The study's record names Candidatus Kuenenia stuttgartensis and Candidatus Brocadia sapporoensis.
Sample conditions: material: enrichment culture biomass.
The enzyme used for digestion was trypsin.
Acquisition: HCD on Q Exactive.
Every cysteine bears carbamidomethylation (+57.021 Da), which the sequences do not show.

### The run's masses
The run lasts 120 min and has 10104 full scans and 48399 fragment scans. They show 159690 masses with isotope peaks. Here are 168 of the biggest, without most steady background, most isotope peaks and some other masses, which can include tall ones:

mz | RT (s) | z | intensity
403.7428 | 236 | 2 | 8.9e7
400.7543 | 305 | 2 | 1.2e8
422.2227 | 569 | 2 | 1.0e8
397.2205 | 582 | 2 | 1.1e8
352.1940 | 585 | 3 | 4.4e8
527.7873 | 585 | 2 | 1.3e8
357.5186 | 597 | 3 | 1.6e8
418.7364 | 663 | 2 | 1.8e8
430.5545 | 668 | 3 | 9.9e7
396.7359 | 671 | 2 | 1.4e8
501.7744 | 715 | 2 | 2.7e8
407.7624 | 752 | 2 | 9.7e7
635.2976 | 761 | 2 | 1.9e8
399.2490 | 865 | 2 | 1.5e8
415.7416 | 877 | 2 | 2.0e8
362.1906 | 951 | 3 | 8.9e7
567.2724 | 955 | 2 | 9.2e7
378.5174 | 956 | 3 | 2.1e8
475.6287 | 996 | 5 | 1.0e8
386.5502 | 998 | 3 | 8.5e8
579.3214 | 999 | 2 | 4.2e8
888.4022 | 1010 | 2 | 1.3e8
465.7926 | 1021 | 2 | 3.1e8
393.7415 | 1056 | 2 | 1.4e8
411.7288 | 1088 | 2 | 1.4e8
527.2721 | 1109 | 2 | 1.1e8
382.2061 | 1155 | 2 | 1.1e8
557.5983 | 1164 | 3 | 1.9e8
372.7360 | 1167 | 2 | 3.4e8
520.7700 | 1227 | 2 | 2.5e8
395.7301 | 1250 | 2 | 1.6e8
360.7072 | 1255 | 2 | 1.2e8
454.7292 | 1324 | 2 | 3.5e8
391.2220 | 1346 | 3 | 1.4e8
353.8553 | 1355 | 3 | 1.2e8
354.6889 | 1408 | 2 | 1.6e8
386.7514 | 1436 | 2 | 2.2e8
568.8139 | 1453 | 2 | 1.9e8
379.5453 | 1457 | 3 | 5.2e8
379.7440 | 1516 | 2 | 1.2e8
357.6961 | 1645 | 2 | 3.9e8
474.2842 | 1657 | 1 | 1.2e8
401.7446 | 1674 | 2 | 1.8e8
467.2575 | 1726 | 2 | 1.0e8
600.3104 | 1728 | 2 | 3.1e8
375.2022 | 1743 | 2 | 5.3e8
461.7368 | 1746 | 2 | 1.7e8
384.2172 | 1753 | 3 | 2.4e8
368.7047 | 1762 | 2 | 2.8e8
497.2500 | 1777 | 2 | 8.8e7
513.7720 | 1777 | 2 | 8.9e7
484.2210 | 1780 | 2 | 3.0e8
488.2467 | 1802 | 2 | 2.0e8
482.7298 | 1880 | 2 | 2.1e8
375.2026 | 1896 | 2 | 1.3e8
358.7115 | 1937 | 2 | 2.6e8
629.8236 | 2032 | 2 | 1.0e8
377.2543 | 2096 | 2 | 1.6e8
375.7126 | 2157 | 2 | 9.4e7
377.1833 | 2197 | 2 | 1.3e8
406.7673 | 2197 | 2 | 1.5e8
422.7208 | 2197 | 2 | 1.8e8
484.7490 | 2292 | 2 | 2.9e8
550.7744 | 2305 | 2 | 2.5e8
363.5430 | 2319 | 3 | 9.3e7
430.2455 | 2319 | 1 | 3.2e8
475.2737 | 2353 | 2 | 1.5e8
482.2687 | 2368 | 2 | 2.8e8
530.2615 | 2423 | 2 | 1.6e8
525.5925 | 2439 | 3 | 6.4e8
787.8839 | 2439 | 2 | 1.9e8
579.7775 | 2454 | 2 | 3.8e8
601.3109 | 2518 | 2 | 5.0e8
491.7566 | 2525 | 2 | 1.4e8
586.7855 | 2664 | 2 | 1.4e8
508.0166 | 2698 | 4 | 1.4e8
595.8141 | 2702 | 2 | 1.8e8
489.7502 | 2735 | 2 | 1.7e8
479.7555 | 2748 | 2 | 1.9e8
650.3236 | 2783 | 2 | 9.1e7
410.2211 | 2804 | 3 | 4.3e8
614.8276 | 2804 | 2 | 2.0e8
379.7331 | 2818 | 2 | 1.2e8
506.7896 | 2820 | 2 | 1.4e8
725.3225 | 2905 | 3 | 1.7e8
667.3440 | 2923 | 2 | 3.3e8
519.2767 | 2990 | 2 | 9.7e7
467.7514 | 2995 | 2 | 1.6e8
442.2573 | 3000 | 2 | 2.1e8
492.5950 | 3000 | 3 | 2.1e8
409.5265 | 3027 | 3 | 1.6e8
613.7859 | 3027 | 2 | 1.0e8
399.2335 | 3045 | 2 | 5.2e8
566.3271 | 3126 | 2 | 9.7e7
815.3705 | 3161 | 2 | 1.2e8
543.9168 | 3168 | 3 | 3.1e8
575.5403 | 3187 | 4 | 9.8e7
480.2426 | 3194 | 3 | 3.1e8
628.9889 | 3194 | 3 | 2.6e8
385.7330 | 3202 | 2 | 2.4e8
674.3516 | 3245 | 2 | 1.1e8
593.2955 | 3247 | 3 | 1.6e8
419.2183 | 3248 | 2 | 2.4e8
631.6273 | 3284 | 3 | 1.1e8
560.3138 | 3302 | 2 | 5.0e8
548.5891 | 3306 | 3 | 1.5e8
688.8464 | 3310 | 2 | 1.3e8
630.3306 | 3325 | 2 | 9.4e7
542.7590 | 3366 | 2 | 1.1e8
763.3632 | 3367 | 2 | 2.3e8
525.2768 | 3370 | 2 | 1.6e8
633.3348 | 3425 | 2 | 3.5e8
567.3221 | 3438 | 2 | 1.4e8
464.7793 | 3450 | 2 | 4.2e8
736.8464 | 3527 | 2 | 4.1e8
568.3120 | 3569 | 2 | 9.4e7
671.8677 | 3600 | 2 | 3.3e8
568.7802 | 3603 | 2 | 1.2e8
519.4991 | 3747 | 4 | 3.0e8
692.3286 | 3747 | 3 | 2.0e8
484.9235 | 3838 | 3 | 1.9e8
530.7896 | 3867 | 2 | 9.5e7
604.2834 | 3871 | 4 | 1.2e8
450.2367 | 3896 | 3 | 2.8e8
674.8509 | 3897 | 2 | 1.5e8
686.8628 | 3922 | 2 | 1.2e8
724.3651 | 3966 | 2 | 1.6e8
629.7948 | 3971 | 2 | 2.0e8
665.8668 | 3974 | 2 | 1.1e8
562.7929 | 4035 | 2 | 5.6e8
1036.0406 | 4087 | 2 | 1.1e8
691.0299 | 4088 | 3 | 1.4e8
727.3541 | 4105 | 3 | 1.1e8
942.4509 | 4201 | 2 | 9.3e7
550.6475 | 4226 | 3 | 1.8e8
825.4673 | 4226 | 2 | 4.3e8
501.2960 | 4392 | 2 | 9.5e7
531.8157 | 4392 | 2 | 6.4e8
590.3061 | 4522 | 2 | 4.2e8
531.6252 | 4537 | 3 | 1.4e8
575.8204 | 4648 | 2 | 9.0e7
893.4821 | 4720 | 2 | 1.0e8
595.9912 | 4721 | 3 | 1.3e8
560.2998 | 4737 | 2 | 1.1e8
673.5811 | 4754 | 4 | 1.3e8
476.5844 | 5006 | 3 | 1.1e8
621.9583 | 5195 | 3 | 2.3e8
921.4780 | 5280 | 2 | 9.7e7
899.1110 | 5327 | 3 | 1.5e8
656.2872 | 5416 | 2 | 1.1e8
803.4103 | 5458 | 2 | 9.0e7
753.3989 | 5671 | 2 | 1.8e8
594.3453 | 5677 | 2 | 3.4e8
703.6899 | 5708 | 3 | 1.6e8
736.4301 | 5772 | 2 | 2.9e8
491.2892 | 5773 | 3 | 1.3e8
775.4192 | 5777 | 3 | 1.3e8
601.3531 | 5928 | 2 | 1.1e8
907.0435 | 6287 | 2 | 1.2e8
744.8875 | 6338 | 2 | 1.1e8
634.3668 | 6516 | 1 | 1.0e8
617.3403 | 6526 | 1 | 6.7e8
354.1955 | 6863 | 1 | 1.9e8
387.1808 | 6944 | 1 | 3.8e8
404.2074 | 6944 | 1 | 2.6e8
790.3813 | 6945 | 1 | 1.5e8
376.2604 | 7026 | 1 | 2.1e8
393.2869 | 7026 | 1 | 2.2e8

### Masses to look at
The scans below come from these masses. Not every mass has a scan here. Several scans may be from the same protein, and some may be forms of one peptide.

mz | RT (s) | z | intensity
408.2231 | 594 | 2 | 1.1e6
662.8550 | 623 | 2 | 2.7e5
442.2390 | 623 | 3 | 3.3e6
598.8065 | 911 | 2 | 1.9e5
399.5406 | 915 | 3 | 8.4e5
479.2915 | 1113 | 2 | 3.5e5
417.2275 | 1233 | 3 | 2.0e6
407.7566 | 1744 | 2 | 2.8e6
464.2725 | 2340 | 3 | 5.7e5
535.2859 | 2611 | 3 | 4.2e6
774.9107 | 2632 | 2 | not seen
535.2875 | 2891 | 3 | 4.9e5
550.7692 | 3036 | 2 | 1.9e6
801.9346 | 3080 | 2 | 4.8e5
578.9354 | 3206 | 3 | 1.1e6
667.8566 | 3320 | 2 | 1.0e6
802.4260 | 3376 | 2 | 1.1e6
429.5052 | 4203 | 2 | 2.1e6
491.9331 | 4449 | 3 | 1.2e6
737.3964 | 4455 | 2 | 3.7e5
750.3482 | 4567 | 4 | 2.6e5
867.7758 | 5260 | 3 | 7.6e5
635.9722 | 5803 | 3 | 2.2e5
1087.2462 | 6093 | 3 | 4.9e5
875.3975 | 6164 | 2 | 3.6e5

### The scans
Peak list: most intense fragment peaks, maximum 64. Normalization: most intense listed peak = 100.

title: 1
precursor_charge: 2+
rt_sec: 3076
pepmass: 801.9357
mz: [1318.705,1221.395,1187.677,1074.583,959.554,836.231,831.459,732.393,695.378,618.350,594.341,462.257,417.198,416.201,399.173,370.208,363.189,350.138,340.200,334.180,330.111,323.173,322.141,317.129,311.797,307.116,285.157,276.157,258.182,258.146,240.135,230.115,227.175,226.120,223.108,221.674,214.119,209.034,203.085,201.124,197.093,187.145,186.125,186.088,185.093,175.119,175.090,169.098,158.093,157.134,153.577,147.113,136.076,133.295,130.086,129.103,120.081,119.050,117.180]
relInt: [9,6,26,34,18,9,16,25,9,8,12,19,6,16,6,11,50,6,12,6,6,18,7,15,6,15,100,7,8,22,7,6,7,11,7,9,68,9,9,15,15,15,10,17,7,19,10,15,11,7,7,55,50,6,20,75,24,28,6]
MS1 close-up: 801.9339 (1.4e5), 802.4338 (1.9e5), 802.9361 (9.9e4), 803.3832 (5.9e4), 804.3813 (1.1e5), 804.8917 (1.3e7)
Assignment: VNAMIDKVNGVVSEK
Confidence in the match: almost certain, 99%
From: Uncharacterized protein (KsCSTR_12520, Q1Q0G1, Kuenenia stuttgartiensis)
Interpreted peaks: 285.157 b3; 129.103 y1-H2O; 214.119 b2; 147.113 y1; 363.189 y3; 1074.583 y10; 1187.677 y11; 732.393 y7; 258.146 y2-H2O; 130.086 y1-NH3; 462.257 y4; 959.554 y9; 186.088 internal NA; 831.459 y8; 416.201 b4; 197.093 b2-NH3; 317.129 internal NAM; 594.341 y11++; 370.208 internal VNGV; 158.093 internal NA-CO; 175.090 internal AM-CO; 186.125 a2; 203.085 internal AM; 695.378 y13++; 1318.705 y12; 618.350 y6; 276.157 y2; 399.173 b4-NH3

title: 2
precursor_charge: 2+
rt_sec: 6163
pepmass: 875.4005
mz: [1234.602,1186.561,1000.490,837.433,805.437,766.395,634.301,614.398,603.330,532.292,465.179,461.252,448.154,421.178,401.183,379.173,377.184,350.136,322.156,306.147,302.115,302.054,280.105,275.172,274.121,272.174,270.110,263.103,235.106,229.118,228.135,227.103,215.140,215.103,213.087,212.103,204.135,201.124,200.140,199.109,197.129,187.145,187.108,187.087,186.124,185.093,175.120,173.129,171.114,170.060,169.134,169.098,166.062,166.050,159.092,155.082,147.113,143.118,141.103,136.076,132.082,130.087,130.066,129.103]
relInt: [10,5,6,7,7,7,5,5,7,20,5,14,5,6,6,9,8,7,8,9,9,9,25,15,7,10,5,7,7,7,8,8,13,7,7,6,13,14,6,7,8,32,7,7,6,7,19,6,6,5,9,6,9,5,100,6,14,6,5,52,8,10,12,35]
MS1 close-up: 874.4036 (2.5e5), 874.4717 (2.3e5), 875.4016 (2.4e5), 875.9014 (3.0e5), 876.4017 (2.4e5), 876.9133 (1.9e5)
Assignment: VDWYDAYAYAAWAGK
Confidence in the match: almost certain, 99%
From: Sulfatase-modifying factor enzyme-like domain-containing protein (KsCSTR_17090, Q1Q231, Kuenenia stuttgartiensis)
Interpreted peaks: 159.092 Imm-W; 136.076 Imm-Y; 129.103 y1-H2O; 532.292 y5; 275.172 y3; 461.252 y4; 147.113 y1; 204.135 y2; 130.087 y1-NH3; 302.115 internal DW; 306.147 internal AYA; 377.184 internal AYAA; 215.103 b2; 766.395 y7; 187.108 a2; 274.121 internal DW-CO; 350.136 internal YDA; 603.330 y6; 837.433 y8; 1000.490 y9; 401.183 b3; 186.124 y2-H2O; 465.179 internal DWY; 1186.561 y11

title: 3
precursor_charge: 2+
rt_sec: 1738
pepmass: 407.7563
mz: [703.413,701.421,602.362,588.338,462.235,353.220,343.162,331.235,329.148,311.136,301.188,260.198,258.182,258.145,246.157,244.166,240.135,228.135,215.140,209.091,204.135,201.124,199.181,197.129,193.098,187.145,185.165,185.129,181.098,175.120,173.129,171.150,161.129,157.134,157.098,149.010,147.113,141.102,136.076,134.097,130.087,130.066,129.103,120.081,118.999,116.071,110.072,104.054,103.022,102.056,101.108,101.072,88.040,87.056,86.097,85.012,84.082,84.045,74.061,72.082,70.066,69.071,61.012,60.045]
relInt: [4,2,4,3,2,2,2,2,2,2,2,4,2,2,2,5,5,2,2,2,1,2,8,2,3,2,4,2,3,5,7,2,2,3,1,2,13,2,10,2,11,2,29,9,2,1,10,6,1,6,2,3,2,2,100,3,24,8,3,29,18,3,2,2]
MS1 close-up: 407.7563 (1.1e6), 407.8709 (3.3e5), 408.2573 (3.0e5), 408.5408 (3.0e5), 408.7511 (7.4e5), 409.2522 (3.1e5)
Assignment: ILEQALK
Confidence in the match: more likely than not, 75%
Next best: LVVNEIK (less likely, 10%)
From: TldE/PmbA protein, part of proposed TldE/TldD proteolytic complex (KsCSTR_33570, Q1Q4D3, Kuenenia stuttgartiensis), if the peptide is right
Interpreted peaks for the leading candidate: 86.097 Imm-L/I; 129.103 y1-H2O; 84.082 Imm-K-NH3; 147.113 y1; 130.087 y1-NH3; 84.045 Imm-E-H2O; 199.181 a2; 102.056 Imm-E; 260.198 y2; 101.072 Imm-Q; 588.338 y5; 329.148 internal EQA; 311.136 internal EQA-H2O; 701.421 y6; 331.235 y3; 101.108 Imm-K

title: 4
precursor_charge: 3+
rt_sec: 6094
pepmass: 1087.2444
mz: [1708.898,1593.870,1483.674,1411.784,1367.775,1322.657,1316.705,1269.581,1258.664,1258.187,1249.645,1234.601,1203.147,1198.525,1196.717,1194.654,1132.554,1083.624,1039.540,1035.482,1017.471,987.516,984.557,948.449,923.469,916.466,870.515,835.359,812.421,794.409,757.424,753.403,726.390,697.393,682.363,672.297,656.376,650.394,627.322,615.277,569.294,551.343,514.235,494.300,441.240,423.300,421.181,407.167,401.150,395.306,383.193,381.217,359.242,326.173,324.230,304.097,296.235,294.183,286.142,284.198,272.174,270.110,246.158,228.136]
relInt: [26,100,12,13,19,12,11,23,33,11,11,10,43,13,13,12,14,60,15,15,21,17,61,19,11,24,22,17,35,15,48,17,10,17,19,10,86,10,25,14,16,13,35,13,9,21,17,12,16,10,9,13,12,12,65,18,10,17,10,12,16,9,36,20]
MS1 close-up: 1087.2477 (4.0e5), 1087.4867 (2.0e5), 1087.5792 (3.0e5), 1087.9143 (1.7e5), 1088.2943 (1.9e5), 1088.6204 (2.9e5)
Assignment: DGMPLIVQPLTEQKDPEGNIVNLTPAEIAR with an M+1 precursor
Confidence in the match: almost certain, 99%
From: Sulfatase-modifying factor enzyme-like domain-containing protein (KsCSTR_17090, Q1Q231, Kuenenia stuttgartiensis)
Interpreted peaks: 1593.870 y15; 656.376 y6; 324.230 internal PLI; 984.557 y9; 1083.624 y10; 757.424 y7; 1203.147 y22++; 246.158 y2; 514.235 b5; 1258.664 y23-NH3++; 1708.898 y16; 627.322 b6; 870.515 y8; 423.300 internal PLIV; 228.136 internal VQ; 1367.775 y13; 304.097 b3; 697.393 internal PLTEQK; 569.294 internal PLTEQ; 401.150 b4; 1196.717 y11; 359.242 y3; 1316.705 y24++; 726.390 b7; 441.240 internal PLTE

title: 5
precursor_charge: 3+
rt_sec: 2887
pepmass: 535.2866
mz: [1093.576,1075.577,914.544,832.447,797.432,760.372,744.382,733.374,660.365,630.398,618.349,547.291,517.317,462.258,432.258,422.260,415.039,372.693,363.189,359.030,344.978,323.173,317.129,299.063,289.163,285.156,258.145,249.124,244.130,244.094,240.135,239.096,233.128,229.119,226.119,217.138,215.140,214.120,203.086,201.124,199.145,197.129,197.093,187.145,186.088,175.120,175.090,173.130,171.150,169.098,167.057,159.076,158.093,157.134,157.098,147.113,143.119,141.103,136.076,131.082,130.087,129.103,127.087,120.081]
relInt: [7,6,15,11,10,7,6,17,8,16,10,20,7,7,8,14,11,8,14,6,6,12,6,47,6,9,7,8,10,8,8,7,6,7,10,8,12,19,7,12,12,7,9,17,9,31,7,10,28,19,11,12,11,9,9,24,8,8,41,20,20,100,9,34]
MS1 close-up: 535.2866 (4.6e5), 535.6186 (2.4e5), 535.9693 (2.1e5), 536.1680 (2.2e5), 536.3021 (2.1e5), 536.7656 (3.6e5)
Against scan 1, the neutral mass is about 0.98 Da heavier. The peaks in common include that scan's b2, b3, y1, y3, y4 and y6. Shifted by that mass: scan 1's y7 to 733.374, y8 to 832.447, y10 to 1075.577.
Assignment: VNAMIDKVN(deam)GVVSEK
Confidence in the match: almost certain, 99%
From: Uncharacterized protein (KsCSTR_12520, Q1Q0G1, Kuenenia stuttgartiensis)
Interpreted peaks: 129.103 y1-H2O; 147.113 y1; 130.087 y1-NH3; 214.120 b2; 733.374 y7; 363.189 y3; 832.447 y8; 618.349 y6; 197.093 b2-NH3; 285.156 b3; 462.258 y4; 258.145 y2-H2O; 744.382 y14-NH3++; 1075.577 y10

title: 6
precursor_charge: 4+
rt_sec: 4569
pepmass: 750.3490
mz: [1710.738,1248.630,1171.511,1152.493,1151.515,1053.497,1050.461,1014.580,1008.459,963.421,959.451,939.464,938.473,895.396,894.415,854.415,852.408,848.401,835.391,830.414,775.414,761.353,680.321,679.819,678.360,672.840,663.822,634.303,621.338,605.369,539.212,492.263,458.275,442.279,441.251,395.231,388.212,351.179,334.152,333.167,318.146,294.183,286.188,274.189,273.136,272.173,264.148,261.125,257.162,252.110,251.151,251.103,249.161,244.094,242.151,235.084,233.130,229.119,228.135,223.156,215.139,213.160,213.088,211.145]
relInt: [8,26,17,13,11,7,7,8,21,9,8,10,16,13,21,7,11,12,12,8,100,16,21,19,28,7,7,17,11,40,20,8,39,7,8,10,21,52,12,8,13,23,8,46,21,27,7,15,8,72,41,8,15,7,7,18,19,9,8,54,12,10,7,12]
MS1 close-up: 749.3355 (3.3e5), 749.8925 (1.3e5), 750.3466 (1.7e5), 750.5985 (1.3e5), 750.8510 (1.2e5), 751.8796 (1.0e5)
Assignment: NHVPGTVHTNWDYPYYDYPGYPVSR with an M+1 precursor
Confidence in the match: highly likely, 90%
From: Sulfatase-modifying factor enzyme-like domain-containing protein (KsCSTR_17090, Q1Q231, Kuenenia stuttgartiensis)
Interpreted peaks: 775.414 y7; 252.110 b2; 351.179 b3; 458.275 y4; 678.360 y6; 680.321 b12++ M+1; 388.212 y7++; 679.819 b12++; 235.084 b2-NH3; 938.473 y8; 761.353 b13++; 318.146 internal YPG; 334.152 b3-NH3; 1151.515 b19-H2O++; 621.338 y5; 441.251 y4-NH3; 333.167 b3-H2O; 1053.497 y9

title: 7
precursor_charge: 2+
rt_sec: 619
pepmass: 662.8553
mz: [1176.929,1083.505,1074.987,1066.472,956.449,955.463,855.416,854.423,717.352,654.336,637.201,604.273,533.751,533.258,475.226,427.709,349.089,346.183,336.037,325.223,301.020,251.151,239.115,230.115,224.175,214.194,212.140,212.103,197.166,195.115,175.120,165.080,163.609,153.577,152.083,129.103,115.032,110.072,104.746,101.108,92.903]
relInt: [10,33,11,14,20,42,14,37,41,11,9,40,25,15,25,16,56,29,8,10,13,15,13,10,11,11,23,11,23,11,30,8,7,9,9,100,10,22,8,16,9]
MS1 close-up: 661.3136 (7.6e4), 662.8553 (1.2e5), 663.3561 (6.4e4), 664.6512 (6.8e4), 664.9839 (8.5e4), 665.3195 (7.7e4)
Assignment: KIQTHIEEGNR
Confidence in the match: almost certain, 99%
From: Sulfatase-modifying factor enzyme-like domain-containing protein (KsCSTR_17090, Q1Q231, Kuenenia stuttgartiensis)
Interpreted peaks: 955.463 y8; 717.352 y6; 604.273 y5; 854.423 y7; 1083.505 y9; 175.120 y1; 346.183 y3; 533.751 y9-NH3++; 475.226 y4; 110.072 Imm-H; 427.709 y7++; 101.108 a1; 251.151 internal HI; 533.258 y9-H2O++; 1066.472 y9-NH3; 239.115 internal TH; 224.175 b2-H2O; 654.336 prec-NH3++; 212.103 internal QT-H2O; 214.194 a2; 230.115 internal QT

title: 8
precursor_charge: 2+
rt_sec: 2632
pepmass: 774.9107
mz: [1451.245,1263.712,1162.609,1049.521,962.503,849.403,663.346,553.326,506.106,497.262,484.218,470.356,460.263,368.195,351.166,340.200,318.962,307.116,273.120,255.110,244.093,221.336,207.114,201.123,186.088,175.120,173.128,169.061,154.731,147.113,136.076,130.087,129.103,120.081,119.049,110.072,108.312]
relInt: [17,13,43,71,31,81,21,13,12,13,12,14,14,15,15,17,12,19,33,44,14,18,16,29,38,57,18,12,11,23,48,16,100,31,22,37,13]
Assignment: GQSLLSIGEGESSKR with an M+1 precursor
Confidence in the match: almost certain, 99%
From: TldE/PmbA protein, part of proposed TldE/TldD proteolytic complex (KsCSTR_33570, Q1Q4D3, Kuenenia stuttgartiensis)
Interpreted peaks: 849.403 y8; 1049.521 y10; 175.120 y1; 255.110 b3-H2O; 1162.609 y11; 186.088 b2; 273.120 b3; 962.503 y9; 201.123 internal SL; 663.346 y6; 173.128 internal SL-CO; 368.195 b4-H2O; 244.093 internal GEG; 169.061 b2-NH3

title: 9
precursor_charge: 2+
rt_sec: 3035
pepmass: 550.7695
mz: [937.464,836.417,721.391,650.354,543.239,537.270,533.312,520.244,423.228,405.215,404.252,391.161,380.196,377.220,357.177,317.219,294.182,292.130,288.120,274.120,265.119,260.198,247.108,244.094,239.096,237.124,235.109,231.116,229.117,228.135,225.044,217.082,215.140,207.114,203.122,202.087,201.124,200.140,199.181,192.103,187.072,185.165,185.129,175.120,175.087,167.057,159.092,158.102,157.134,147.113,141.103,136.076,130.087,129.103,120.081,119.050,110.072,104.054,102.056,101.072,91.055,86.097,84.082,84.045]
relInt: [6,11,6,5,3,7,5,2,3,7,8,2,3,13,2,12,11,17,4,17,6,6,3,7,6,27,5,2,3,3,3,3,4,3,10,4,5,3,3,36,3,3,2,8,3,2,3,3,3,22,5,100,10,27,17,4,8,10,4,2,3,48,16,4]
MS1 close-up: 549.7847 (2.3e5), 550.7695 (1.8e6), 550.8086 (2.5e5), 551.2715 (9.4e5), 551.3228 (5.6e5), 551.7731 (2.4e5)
Assignment: YTDALNEFK
Confidence in the match: almost certain, 99%
From: Sulfatase-modifying factor enzyme-like domain-containing protein (KsCSTR_17090, Q1Q231, Kuenenia stuttgartiensis)
Interpreted peaks: 136.076 Imm-Y; 86.097 Imm-L/I; 129.103 y1-H2O; 237.124 a2; 147.113 y1; 120.081 Imm-F; 84.082 Imm-K-NH3; 294.182 y2; 836.417 y7; 130.087 y1-NH3; 537.270 y4; 405.215 y3-H2O; 244.094 internal NE; 265.119 b2; 721.391 y6; 937.464 y8; 650.354 y5; 84.045 Imm-E-H2O; 102.056 Imm-E; 288.120 internal TDA; 200.140 internal LN-CO; 157.134 internal AL-CO; 187.072 internal DA; 423.228 y3; 217.082 internal TD; 228.135 internal LN; 247.108 b2-H2O; 357.177 internal LNE; 520.244 y4-NH3; 185.129 internal AL; 391.161 internal NEF

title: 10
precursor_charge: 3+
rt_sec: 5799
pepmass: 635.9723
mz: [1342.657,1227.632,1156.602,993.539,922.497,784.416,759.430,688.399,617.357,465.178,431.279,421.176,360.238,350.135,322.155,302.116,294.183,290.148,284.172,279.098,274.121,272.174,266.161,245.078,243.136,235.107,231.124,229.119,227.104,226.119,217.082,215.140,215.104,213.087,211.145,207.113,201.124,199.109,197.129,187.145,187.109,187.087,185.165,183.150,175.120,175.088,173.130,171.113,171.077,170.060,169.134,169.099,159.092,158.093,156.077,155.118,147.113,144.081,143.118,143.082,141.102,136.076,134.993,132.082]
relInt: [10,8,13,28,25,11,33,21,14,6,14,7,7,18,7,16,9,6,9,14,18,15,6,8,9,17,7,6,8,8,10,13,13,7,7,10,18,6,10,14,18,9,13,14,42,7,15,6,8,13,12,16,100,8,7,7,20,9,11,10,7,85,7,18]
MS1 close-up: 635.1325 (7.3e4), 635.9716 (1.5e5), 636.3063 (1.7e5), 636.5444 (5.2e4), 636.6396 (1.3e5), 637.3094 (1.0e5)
Relative to scan 2, the neutral mass is about 156.11 Da heavier. Recurring here: scan 2's b2. Shifted by that mass: scan 2's y2 to 360.238 (y3 here), y3 to 431.279 (y4 here), y4 to 617.357 (y5 here), y5 to 688.399 (y6 here), y6 to 759.430 (y7 here).
Assignment: VDWYDAYAYAAWAGKR
Confidence in the match: almost certain, 99%
From: Sulfatase-modifying factor enzyme-like domain-containing protein (KsCSTR_17090, Q1Q231, Kuenenia stuttgartiensis)
Interpreted peaks: 159.092 Imm-W; 136.076 Imm-Y; 175.120 y1; 759.430 y7; 993.539 y9; 922.497 y8; 688.399 y6; 187.109 a2; 350.135 internal YDA; 274.121 internal DW-CO; 302.116 internal DW; 431.279 y4; 279.098 internal YD; 617.357 y5; 215.104 b2; 1156.602 y10; 1342.657 y12; 143.082 internal AA; 158.093 y1-NH3; 1227.632 y11; 421.176 internal DAYA; 360.238 y3; 465.178 internal DWY

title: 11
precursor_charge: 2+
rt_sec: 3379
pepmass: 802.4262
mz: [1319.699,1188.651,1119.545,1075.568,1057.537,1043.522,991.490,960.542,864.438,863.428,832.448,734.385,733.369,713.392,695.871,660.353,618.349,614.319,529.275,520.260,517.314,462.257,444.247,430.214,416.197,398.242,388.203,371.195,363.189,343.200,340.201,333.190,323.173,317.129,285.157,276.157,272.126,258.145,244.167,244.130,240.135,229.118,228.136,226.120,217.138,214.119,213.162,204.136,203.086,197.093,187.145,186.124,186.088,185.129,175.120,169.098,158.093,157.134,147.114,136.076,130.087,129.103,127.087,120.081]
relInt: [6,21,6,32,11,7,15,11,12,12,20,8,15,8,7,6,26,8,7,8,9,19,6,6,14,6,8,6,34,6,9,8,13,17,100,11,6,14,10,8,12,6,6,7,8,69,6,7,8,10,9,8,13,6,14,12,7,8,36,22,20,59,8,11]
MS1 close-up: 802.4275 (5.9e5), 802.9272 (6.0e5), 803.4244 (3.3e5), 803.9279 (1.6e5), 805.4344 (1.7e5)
The same neutral mass as scan 5, in a different charge state, but 8 min later. The peaks in common include that scan's b3, y1, y3, y4, y6, y7, y8 and y10.
Assignment: VNAMIDKVN(deam)GVVSEK
Confidence in the match: almost certain, 99%
From: Uncharacterized protein (KsCSTR_12520, Q1Q0G1, Kuenenia stuttgartiensis)
Interpreted peaks: 285.157 b3; 214.119 b2; 129.103 y1-H2O; 147.114 y1; 363.189 y3; 1075.568 y10; 618.349 y6; 1188.651 y11; 130.087 y1-NH3; 832.448 y8; 462.257 y4; 317.129 internal NAM; 733.369 y7; 258.145 y2-H2O; 416.197 b4; 186.088 internal NA; 960.542 y9; 276.157 y2; 197.093 b2-NH3; 186.124 a2; 203.086 internal AM; 244.130 internal DK; 388.203 a4; 529.275 b5; 1043.522 b10; 695.871 y13++; 158.093 internal NA-CO; 272.126 internal VN(deam)G; 1319.699 y12; 660.353 y12++; 343.200 internal DKV; 371.195 internal VN(deam)GV; 444.247 y4-H2O; 229.118 internal ID; 430.214 internal NAMI

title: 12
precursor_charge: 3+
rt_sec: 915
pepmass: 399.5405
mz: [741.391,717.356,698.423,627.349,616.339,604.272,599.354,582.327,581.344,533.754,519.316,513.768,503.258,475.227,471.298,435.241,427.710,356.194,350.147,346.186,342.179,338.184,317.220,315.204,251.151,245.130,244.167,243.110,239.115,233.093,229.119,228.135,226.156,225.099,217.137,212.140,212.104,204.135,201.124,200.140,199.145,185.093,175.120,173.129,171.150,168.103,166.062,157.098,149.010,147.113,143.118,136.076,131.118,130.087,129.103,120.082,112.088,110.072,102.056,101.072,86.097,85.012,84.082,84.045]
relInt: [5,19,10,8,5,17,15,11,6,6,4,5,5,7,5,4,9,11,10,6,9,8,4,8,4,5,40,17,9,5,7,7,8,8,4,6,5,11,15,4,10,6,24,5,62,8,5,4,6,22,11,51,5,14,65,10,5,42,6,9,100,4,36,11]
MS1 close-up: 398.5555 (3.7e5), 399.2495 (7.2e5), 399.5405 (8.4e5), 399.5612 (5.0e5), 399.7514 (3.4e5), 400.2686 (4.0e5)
Relative to scan 7, the neutral mass is about 128.10 Da lighter. The peaks in common include scan 7's y1, y3, y4, y5, y6 and y7++.
Assignment: IQTHIEEGNR
Confidence in the match: almost certain, 99%
From: Sulfatase-modifying factor enzyme-like domain-containing protein (KsCSTR_17090, Q1Q231, Kuenenia stuttgartiensis)
Interpreted peaks: 86.097 Imm-L/I; 110.072 Imm-H; 175.120 y1; 717.356 y6; 604.272 y5; 84.045 Imm-E-H2O; 427.710 y7++; 101.072 Imm-Q; 315.204 a3; 475.227 y4; 102.056 Imm-E; 346.186 y3; 533.754 y9-NH3++; 112.088 Imm-R-NH3

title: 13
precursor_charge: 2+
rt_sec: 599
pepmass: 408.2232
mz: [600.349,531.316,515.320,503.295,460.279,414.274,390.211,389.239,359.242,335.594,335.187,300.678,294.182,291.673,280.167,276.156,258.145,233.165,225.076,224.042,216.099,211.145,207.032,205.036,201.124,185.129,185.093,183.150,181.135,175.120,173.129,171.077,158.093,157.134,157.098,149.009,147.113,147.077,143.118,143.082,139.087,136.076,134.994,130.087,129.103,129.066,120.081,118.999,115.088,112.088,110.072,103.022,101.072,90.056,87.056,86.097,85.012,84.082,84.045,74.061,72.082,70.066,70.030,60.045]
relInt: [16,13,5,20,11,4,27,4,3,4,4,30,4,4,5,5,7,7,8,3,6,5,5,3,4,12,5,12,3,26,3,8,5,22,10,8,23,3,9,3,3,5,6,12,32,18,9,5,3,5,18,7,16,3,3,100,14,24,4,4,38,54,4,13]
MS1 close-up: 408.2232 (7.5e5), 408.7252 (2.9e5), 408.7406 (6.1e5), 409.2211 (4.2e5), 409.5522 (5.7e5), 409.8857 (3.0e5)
Assignment: GASPLTNR
Confidence in the match: almost certain, 98%
From: TldE/PmbA protein, part of proposed TldE/TldD proteolytic complex (KsCSTR_33570, Q1Q4D3, Kuenenia stuttgartiensis)
Interpreted peaks: 86.097 Imm-L/I; 70.066 Imm-P; 300.678 y5++; 390.211 y3; 175.120 y1; 503.295 y4; 129.066 b2; 101.072 a2; 600.349 y5; 60.045 Imm-S; 183.150 internal PL-CO; 157.098 internal SP-CO; 216.099 b3; 211.145 internal PL; 185.093 internal SP; 158.093 y1-NH3; 112.088 Imm-R-NH3; 291.673 y5-H2O++; 74.061 Imm-T; 335.187 y6-H2O++; 87.056 Imm-N

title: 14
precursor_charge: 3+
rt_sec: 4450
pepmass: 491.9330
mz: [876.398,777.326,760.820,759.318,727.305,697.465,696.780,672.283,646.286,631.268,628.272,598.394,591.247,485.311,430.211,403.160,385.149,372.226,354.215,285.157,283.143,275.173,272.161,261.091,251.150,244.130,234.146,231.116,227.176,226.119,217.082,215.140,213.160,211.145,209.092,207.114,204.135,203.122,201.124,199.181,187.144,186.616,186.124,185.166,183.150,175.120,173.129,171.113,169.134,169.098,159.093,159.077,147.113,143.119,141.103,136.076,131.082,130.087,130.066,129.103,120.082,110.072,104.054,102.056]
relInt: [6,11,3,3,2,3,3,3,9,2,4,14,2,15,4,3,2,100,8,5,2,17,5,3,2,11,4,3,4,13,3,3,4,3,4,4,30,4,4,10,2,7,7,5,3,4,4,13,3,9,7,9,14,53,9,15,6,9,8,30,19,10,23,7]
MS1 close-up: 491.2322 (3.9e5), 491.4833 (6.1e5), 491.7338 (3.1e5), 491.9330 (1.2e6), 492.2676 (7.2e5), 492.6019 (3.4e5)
Assignment: DKWSEMVLIPAGK
Confidence in the match: almost certain, 99%
From: Sulfatase-modifying factor enzyme-like domain-containing protein (KsCSTR_17090, Q1Q231, Kuenenia stuttgartiensis)
Interpreted peaks: 372.226 y4; 204.135 y2; 129.103 y1-H2O; 104.054 Imm-M; 275.173 y3; 485.311 y5; 598.394 y6; 147.113 y1; 226.119 b2-H2O; 244.130 b2; 777.326 b6; 199.181 internal LI-CO; 646.286 b5; 130.087 y1-NH3; 169.098 internal PA; 141.103 internal PA-CO; 354.215 y4-H2O; 186.616 y4++; 159.093 Imm-W; 186.124 y2-H2O; 102.056 Imm-E; 876.398 b7; 185.166 internal VL-CO; 213.160 internal VL; 430.211 b3; 203.122 internal MV-CO; 227.176 internal LI; 628.272 b5-H2O; 759.318 b6-H2O; 183.150 internal IP-CO; 217.082 internal SE; 697.465 y7; 403.160 internal WSE; 261.091 internal EM; 211.145 internal IP; 231.116 internal MV; 385.149 internal WSE-H2O

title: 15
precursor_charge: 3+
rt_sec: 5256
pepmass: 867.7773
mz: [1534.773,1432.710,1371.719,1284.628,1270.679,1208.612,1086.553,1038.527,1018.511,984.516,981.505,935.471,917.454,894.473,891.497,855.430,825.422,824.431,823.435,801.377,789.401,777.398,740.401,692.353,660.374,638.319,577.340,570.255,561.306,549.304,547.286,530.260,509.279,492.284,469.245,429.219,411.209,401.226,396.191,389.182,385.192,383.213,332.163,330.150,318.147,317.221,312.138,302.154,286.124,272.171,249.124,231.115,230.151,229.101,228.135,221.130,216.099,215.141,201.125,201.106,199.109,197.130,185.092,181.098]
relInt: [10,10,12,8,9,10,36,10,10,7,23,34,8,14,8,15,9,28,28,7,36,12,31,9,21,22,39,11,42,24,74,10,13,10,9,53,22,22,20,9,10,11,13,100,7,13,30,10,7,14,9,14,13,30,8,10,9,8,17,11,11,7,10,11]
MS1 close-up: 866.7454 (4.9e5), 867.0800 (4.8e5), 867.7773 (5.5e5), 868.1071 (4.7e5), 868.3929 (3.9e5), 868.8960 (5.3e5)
Assignment: MGTVPPKNLEYTSSLKDYPYGIK
Confidence in the match: highly likely, 90%
From: Hydroxylamine oxidoreductase (BIY37_05450, A0A1V6M0T8, Candidatus Brocadia)
Interpreted peaks: 577.340 y5; 740.401 y6; 855.430 y7; 317.221 y3; 1371.719 y12; 1534.773 y13; 825.422 b8; 389.182 b4; 1270.679 y11

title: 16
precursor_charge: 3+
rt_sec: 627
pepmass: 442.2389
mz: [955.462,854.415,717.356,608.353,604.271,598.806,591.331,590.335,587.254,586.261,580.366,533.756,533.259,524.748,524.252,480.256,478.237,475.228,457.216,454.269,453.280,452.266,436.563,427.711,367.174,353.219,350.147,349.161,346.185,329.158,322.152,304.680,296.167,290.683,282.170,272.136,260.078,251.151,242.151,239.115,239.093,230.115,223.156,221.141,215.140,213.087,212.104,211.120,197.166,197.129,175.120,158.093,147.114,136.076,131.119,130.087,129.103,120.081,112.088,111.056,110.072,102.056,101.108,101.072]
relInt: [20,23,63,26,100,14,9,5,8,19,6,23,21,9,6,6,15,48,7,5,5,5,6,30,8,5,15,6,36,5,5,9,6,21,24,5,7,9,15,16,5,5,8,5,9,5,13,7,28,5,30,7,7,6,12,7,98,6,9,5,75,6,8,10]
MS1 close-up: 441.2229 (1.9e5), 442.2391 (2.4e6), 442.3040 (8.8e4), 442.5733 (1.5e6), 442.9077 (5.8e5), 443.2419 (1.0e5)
Same neutral mass as scan 7, at another charge and at about the same time. Shared peaks include scan 7's y1, y3, y4, y5, y6, y7, y7++ and y8.
Assignment: KIQTHIEEGNR
Confidence in the match: almost certain, 99%
From: Sulfatase-modifying factor enzyme-like domain-containing protein (KsCSTR_17090, Q1Q231, Kuenenia stuttgartiensis)
Interpreted peaks: 604.271 y5; 110.072 Imm-H; 717.356 y6; 475.228 y4; 346.185 y3; 175.120 y1; 427.711 y7++; 608.353 b5; 533.756 y9-NH3++; 854.415 y7; 533.259 y9-H2O++; 955.462 y8; 586.261 y5-H2O; 239.115 internal TH; 242.151 internal IQ; 478.237 y8++; 598.806 y10++; 212.104 internal QT-H2O; 101.072 Imm-Q; 304.680 b5++; 591.331 b5-NH3; 112.088 Imm-R-NH3; 251.151 internal HI; 223.156 internal HI-CO; 367.174 internal QTH; 101.108 a1; 158.093 y1-NH3; 211.120 internal TH-CO; 457.216 y4-H2O; 102.056 Imm-E; 480.256 internal IQTH; 296.167 b5-NH3++; 436.563 prec-NH3+++; 349.161 internal QTH-H2O; 272.136 y2-NH3; 230.115 internal QT; 329.158 y3-NH3; 454.269 b4-NH3; 353.219 b3-NH3; 453.280 b4-H2O

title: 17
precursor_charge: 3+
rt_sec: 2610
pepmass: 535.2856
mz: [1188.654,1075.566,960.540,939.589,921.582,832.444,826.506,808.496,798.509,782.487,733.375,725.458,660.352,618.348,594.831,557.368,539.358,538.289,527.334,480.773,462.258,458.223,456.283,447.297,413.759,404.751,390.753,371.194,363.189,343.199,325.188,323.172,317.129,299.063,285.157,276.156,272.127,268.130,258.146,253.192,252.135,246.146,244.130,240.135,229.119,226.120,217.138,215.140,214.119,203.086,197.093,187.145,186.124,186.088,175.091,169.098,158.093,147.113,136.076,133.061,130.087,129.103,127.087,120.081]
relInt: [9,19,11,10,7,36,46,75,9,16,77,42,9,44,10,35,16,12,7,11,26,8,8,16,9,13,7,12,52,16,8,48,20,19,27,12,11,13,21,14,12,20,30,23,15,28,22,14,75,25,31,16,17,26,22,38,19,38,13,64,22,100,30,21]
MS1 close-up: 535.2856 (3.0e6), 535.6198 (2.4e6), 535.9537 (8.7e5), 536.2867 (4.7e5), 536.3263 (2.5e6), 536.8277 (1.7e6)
The same neutral mass as scan 11, in a different charge state, but 13 min earlier. Recurring here: scan 11's y4, y6, y7, y8, y9, y10, y11 and y12++.
Assignment: VNAMIDKVN(deam)GVVSEK
Confidence in the match: almost certain, 99%
From: Uncharacterized protein (KsCSTR_12520, Q1Q0G1, Kuenenia stuttgartiensis)
Interpreted peaks: 129.103 y1-H2O; 733.375 y7; 214.119 b2; 363.189 y3; 618.348 y6; 147.113 y1; 832.444 y8; 197.093 b2-NH3; 285.157 b3; 462.258 y4; 130.087 y1-NH3; 258.146 y2-H2O; 317.129 internal NAM; 1075.566 y10; 186.124 a2; 343.199 internal DKV; 268.130 b3-NH3; 276.156 y2; 371.194 internal VN(deam)GV; 538.289 y10++; 272.127 internal VN(deam)G; 480.773 y9++; 960.540 y9; 594.831 y11++; 1188.654 y11; 660.352 y12++; 456.283 internal IDKV; 458.223 internal DKVN(deam)

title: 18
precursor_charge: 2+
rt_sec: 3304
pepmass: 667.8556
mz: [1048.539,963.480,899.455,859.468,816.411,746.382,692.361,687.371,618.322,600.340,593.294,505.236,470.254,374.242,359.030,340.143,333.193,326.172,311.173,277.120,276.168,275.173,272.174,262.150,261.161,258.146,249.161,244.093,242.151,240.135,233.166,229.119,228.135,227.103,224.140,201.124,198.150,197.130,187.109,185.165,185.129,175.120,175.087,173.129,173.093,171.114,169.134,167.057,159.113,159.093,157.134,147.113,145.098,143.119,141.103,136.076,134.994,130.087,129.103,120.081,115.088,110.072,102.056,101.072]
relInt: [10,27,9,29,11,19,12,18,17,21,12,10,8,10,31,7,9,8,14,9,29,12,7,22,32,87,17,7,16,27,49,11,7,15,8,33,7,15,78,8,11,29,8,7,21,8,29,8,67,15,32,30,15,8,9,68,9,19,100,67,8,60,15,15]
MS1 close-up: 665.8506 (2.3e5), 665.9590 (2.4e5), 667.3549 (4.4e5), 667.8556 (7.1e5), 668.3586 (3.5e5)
Assignment: no peptide assigned

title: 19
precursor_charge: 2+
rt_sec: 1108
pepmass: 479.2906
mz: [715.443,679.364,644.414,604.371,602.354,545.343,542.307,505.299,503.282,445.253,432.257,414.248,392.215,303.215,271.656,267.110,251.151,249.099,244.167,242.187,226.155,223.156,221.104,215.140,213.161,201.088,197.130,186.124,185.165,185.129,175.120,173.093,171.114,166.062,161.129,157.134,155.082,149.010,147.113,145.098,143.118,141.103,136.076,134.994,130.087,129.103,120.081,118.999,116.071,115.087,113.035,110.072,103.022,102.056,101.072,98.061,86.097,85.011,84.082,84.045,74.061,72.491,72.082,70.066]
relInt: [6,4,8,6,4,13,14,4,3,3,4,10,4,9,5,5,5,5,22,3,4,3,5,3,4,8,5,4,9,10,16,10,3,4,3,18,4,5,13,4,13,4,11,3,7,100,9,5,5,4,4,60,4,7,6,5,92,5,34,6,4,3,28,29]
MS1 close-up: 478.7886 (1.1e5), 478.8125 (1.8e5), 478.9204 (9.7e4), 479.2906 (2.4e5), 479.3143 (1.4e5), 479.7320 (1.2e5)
Assignment: EALVLEKR
Confidence in the match: almost certain, 99%
From: Sulfatase-modifying factor enzyme-like domain-containing protein (KsCSTR_17090, Q1Q231, Kuenenia stuttgartiensis)
Interpreted peaks: 86.097 Imm-L/I; 84.082 Imm-K-NH3; 72.082 Imm-V; 175.120 y1; 545.343 y4; 414.248 y3-H2O; 173.093 a2; 303.215 y2; 644.414 y5; 201.088 b2; 102.056 a1; 84.045 Imm-E-H2O; 432.257 y3

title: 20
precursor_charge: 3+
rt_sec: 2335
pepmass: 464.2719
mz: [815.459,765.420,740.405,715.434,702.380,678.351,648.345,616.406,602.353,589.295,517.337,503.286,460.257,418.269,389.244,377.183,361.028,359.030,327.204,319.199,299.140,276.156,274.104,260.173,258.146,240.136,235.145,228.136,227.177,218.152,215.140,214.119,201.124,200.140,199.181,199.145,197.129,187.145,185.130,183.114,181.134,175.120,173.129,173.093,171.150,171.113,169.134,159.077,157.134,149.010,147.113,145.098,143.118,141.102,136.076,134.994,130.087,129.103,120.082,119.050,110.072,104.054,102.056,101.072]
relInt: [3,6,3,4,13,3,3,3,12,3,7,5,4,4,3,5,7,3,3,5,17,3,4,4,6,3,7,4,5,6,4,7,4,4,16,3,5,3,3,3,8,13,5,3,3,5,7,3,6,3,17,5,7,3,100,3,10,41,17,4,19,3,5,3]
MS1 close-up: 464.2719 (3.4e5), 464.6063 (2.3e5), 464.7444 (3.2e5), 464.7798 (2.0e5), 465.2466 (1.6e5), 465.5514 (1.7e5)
Assignment: LKTGDYPVVVTAK
Confidence in the match: almost certain, 98%
From: TldE/PmbA protein, part of proposed TldE/TldD proteolytic complex (KsCSTR_33570, Q1Q4D3, Kuenenia stuttgartiensis)
Interpreted peaks: 136.076 Imm-Y; 129.103 y1-H2O; 147.113 y1; 130.087 y1-NH3; 517.337 y5; 258.146 b5++; 218.152 y2; 319.199 y3; 200.140 y2-H2O; 201.124 y2-NH3; 274.104 internal TGD; 418.269 y4; 678.351 b6; 616.406 y6

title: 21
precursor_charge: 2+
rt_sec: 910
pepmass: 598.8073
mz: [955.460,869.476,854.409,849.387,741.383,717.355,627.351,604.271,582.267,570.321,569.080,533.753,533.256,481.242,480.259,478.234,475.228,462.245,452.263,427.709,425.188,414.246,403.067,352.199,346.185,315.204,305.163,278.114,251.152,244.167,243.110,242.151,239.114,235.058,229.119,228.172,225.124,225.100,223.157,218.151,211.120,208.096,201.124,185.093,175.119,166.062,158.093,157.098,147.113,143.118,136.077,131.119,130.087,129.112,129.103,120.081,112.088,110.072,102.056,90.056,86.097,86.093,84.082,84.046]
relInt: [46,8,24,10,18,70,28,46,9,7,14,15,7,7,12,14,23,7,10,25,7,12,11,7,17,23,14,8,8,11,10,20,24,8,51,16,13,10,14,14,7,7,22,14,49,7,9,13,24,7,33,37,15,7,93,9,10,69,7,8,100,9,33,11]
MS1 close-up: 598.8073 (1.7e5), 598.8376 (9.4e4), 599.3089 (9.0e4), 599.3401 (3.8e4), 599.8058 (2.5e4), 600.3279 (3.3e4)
Same neutral mass as scan 12, at another charge and at about the same time. Shared peaks include scan 12's y1, y3, y4, y5, y6 and y7++.
Assignment: IQTHIEEGNR
Confidence in the match: almost certain, 99%
From: Sulfatase-modifying factor enzyme-like domain-containing protein (KsCSTR_17090, Q1Q231, Kuenenia stuttgartiensis)
Interpreted peaks: 86.097 Imm-L/I; 717.355 y6; 110.072 Imm-H; 175.119 y1; 955.460 y8; 604.271 y5; 427.709 y7++; 854.409 y7; 239.114 internal TH; 315.204 a3; 475.228 y4; 242.151 b2; 346.185 y3; 533.753 y9-NH3++; 223.157 internal HI-CO; 478.234 y8++; 225.124 b2-NH3; 480.259 b4; 84.046 Imm-E-H2O; 112.088 Imm-R-NH3; 452.263 a4; 158.093 y1-NH3; 251.152 internal HI; 481.242 internal THIE; 102.056 Imm-E; 533.256 y9-H2O++; 462.245 b4-H2O; 211.120 internal TH-CO; 352.199 internal THI

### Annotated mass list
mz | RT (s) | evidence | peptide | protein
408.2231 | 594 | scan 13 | GASPLTNR | TldE/PmbA protein, part of proposed TldE/TldD proteolytic complex (Q1Q4D3)
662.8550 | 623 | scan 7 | KIQTHIEEGNR | Sulfatase-modifying factor enzyme-like domain-containing protein (Q1Q231)
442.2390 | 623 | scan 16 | KIQTHIEEGNR | Sulfatase-modifying factor enzyme-like domain-containing protein (Q1Q231)
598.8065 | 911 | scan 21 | IQTHIEEGNR | Sulfatase-modifying factor enzyme-like domain-containing protein (Q1Q231)
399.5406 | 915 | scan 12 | IQTHIEEGNR | Sulfatase-modifying factor enzyme-like domain-containing protein (Q1Q231)
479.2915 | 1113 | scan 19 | EALVLEKR | Sulfatase-modifying factor enzyme-like domain-containing protein (Q1Q231)
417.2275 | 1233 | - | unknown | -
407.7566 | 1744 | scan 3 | ILEQALK (uncertain) | TldE/PmbA protein, part of proposed TldE/TldD proteolytic complex (Q1Q4D3), if the peptide is right
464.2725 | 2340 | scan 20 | LKTGDYPVVVTAK | TldE/PmbA protein, part of proposed TldE/TldD proteolytic complex (Q1Q4D3)
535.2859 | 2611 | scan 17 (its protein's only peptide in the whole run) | VNAMIDKVN(deam)GVVSEK | Uncharacterized protein (Q1Q0G1) (rests on one peptide)
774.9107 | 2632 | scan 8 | GQSLLSIGEGESSKR with an M+1 precursor | TldE/PmbA protein, part of proposed TldE/TldD proteolytic complex (Q1Q4D3)
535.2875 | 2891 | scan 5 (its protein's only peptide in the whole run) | VNAMIDKVN(deam)GVVSEK | Uncharacterized protein (Q1Q0G1) (rests on one peptide)
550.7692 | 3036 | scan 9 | YTDALNEFK | Sulfatase-modifying factor enzyme-like domain-containing protein (Q1Q231)
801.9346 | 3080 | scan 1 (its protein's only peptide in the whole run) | VNAMIDKVNGVVSEK | Uncharacterized protein (Q1Q0G1) (rests on one peptide)
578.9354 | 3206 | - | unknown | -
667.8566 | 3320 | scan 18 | unknown | -
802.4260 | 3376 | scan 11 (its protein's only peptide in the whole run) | VNAMIDKVN(deam)GVVSEK | Uncharacterized protein (Q1Q0G1) (rests on one peptide)
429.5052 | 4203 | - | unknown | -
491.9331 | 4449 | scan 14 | DKWSEMVLIPAGK | Sulfatase-modifying factor enzyme-like domain-containing protein (Q1Q231)
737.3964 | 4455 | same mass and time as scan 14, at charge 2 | DKWSEMVLIPAGK | Sulfatase-modifying factor enzyme-like domain-containing protein (Q1Q231)
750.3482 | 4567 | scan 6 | NHVPGTVHTNWDYPYYDYPGYPVSR with an M+1 precursor | Sulfatase-modifying factor enzyme-like domain-containing protein (Q1Q231)
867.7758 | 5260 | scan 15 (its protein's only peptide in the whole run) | MGTVPPKNLEYTSSLKDYPYGIK | Hydroxylamine oxidoreductase (A0A1V6M0T8) (rests on one peptide)
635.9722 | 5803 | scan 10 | VDWYDAYAYAAWAGKR | Sulfatase-modifying factor enzyme-like domain-containing protein (Q1Q231)
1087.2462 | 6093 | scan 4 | DGMPLIVQPLTEQKDPEGNIVNLTPAEIAR with an M+1 precursor | Sulfatase-modifying factor enzyme-like domain-containing protein (Q1Q231)
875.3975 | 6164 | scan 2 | VDWYDAYAYAAWAGK | Sulfatase-modifying factor enzyme-like domain-containing protein (Q1Q231)

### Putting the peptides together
- Scans 2, 4, 6, 7, 9, 10, 12, 14, 16, 19 and 21: 9 peptides of Sulfatase-modifying factor enzyme-like domain-containing protein (KsCSTR_17090, Q1Q231, Kuenenia stuttgartiensis). These scans cover residues 100-140, 147-155, 235-242, 255-267 and 329-369 of its 509 residues.
- Scans 8, 13 and 20: 3 peptides of TldE/PmbA protein, part of proposed TldE/TldD proteolytic complex (KsCSTR_33570, Q1Q4D3, Kuenenia stuttgartiensis). These scans cover residues 174-188, 213-225 and 246-253 of its 437 residues. Scan 3 may belong here too.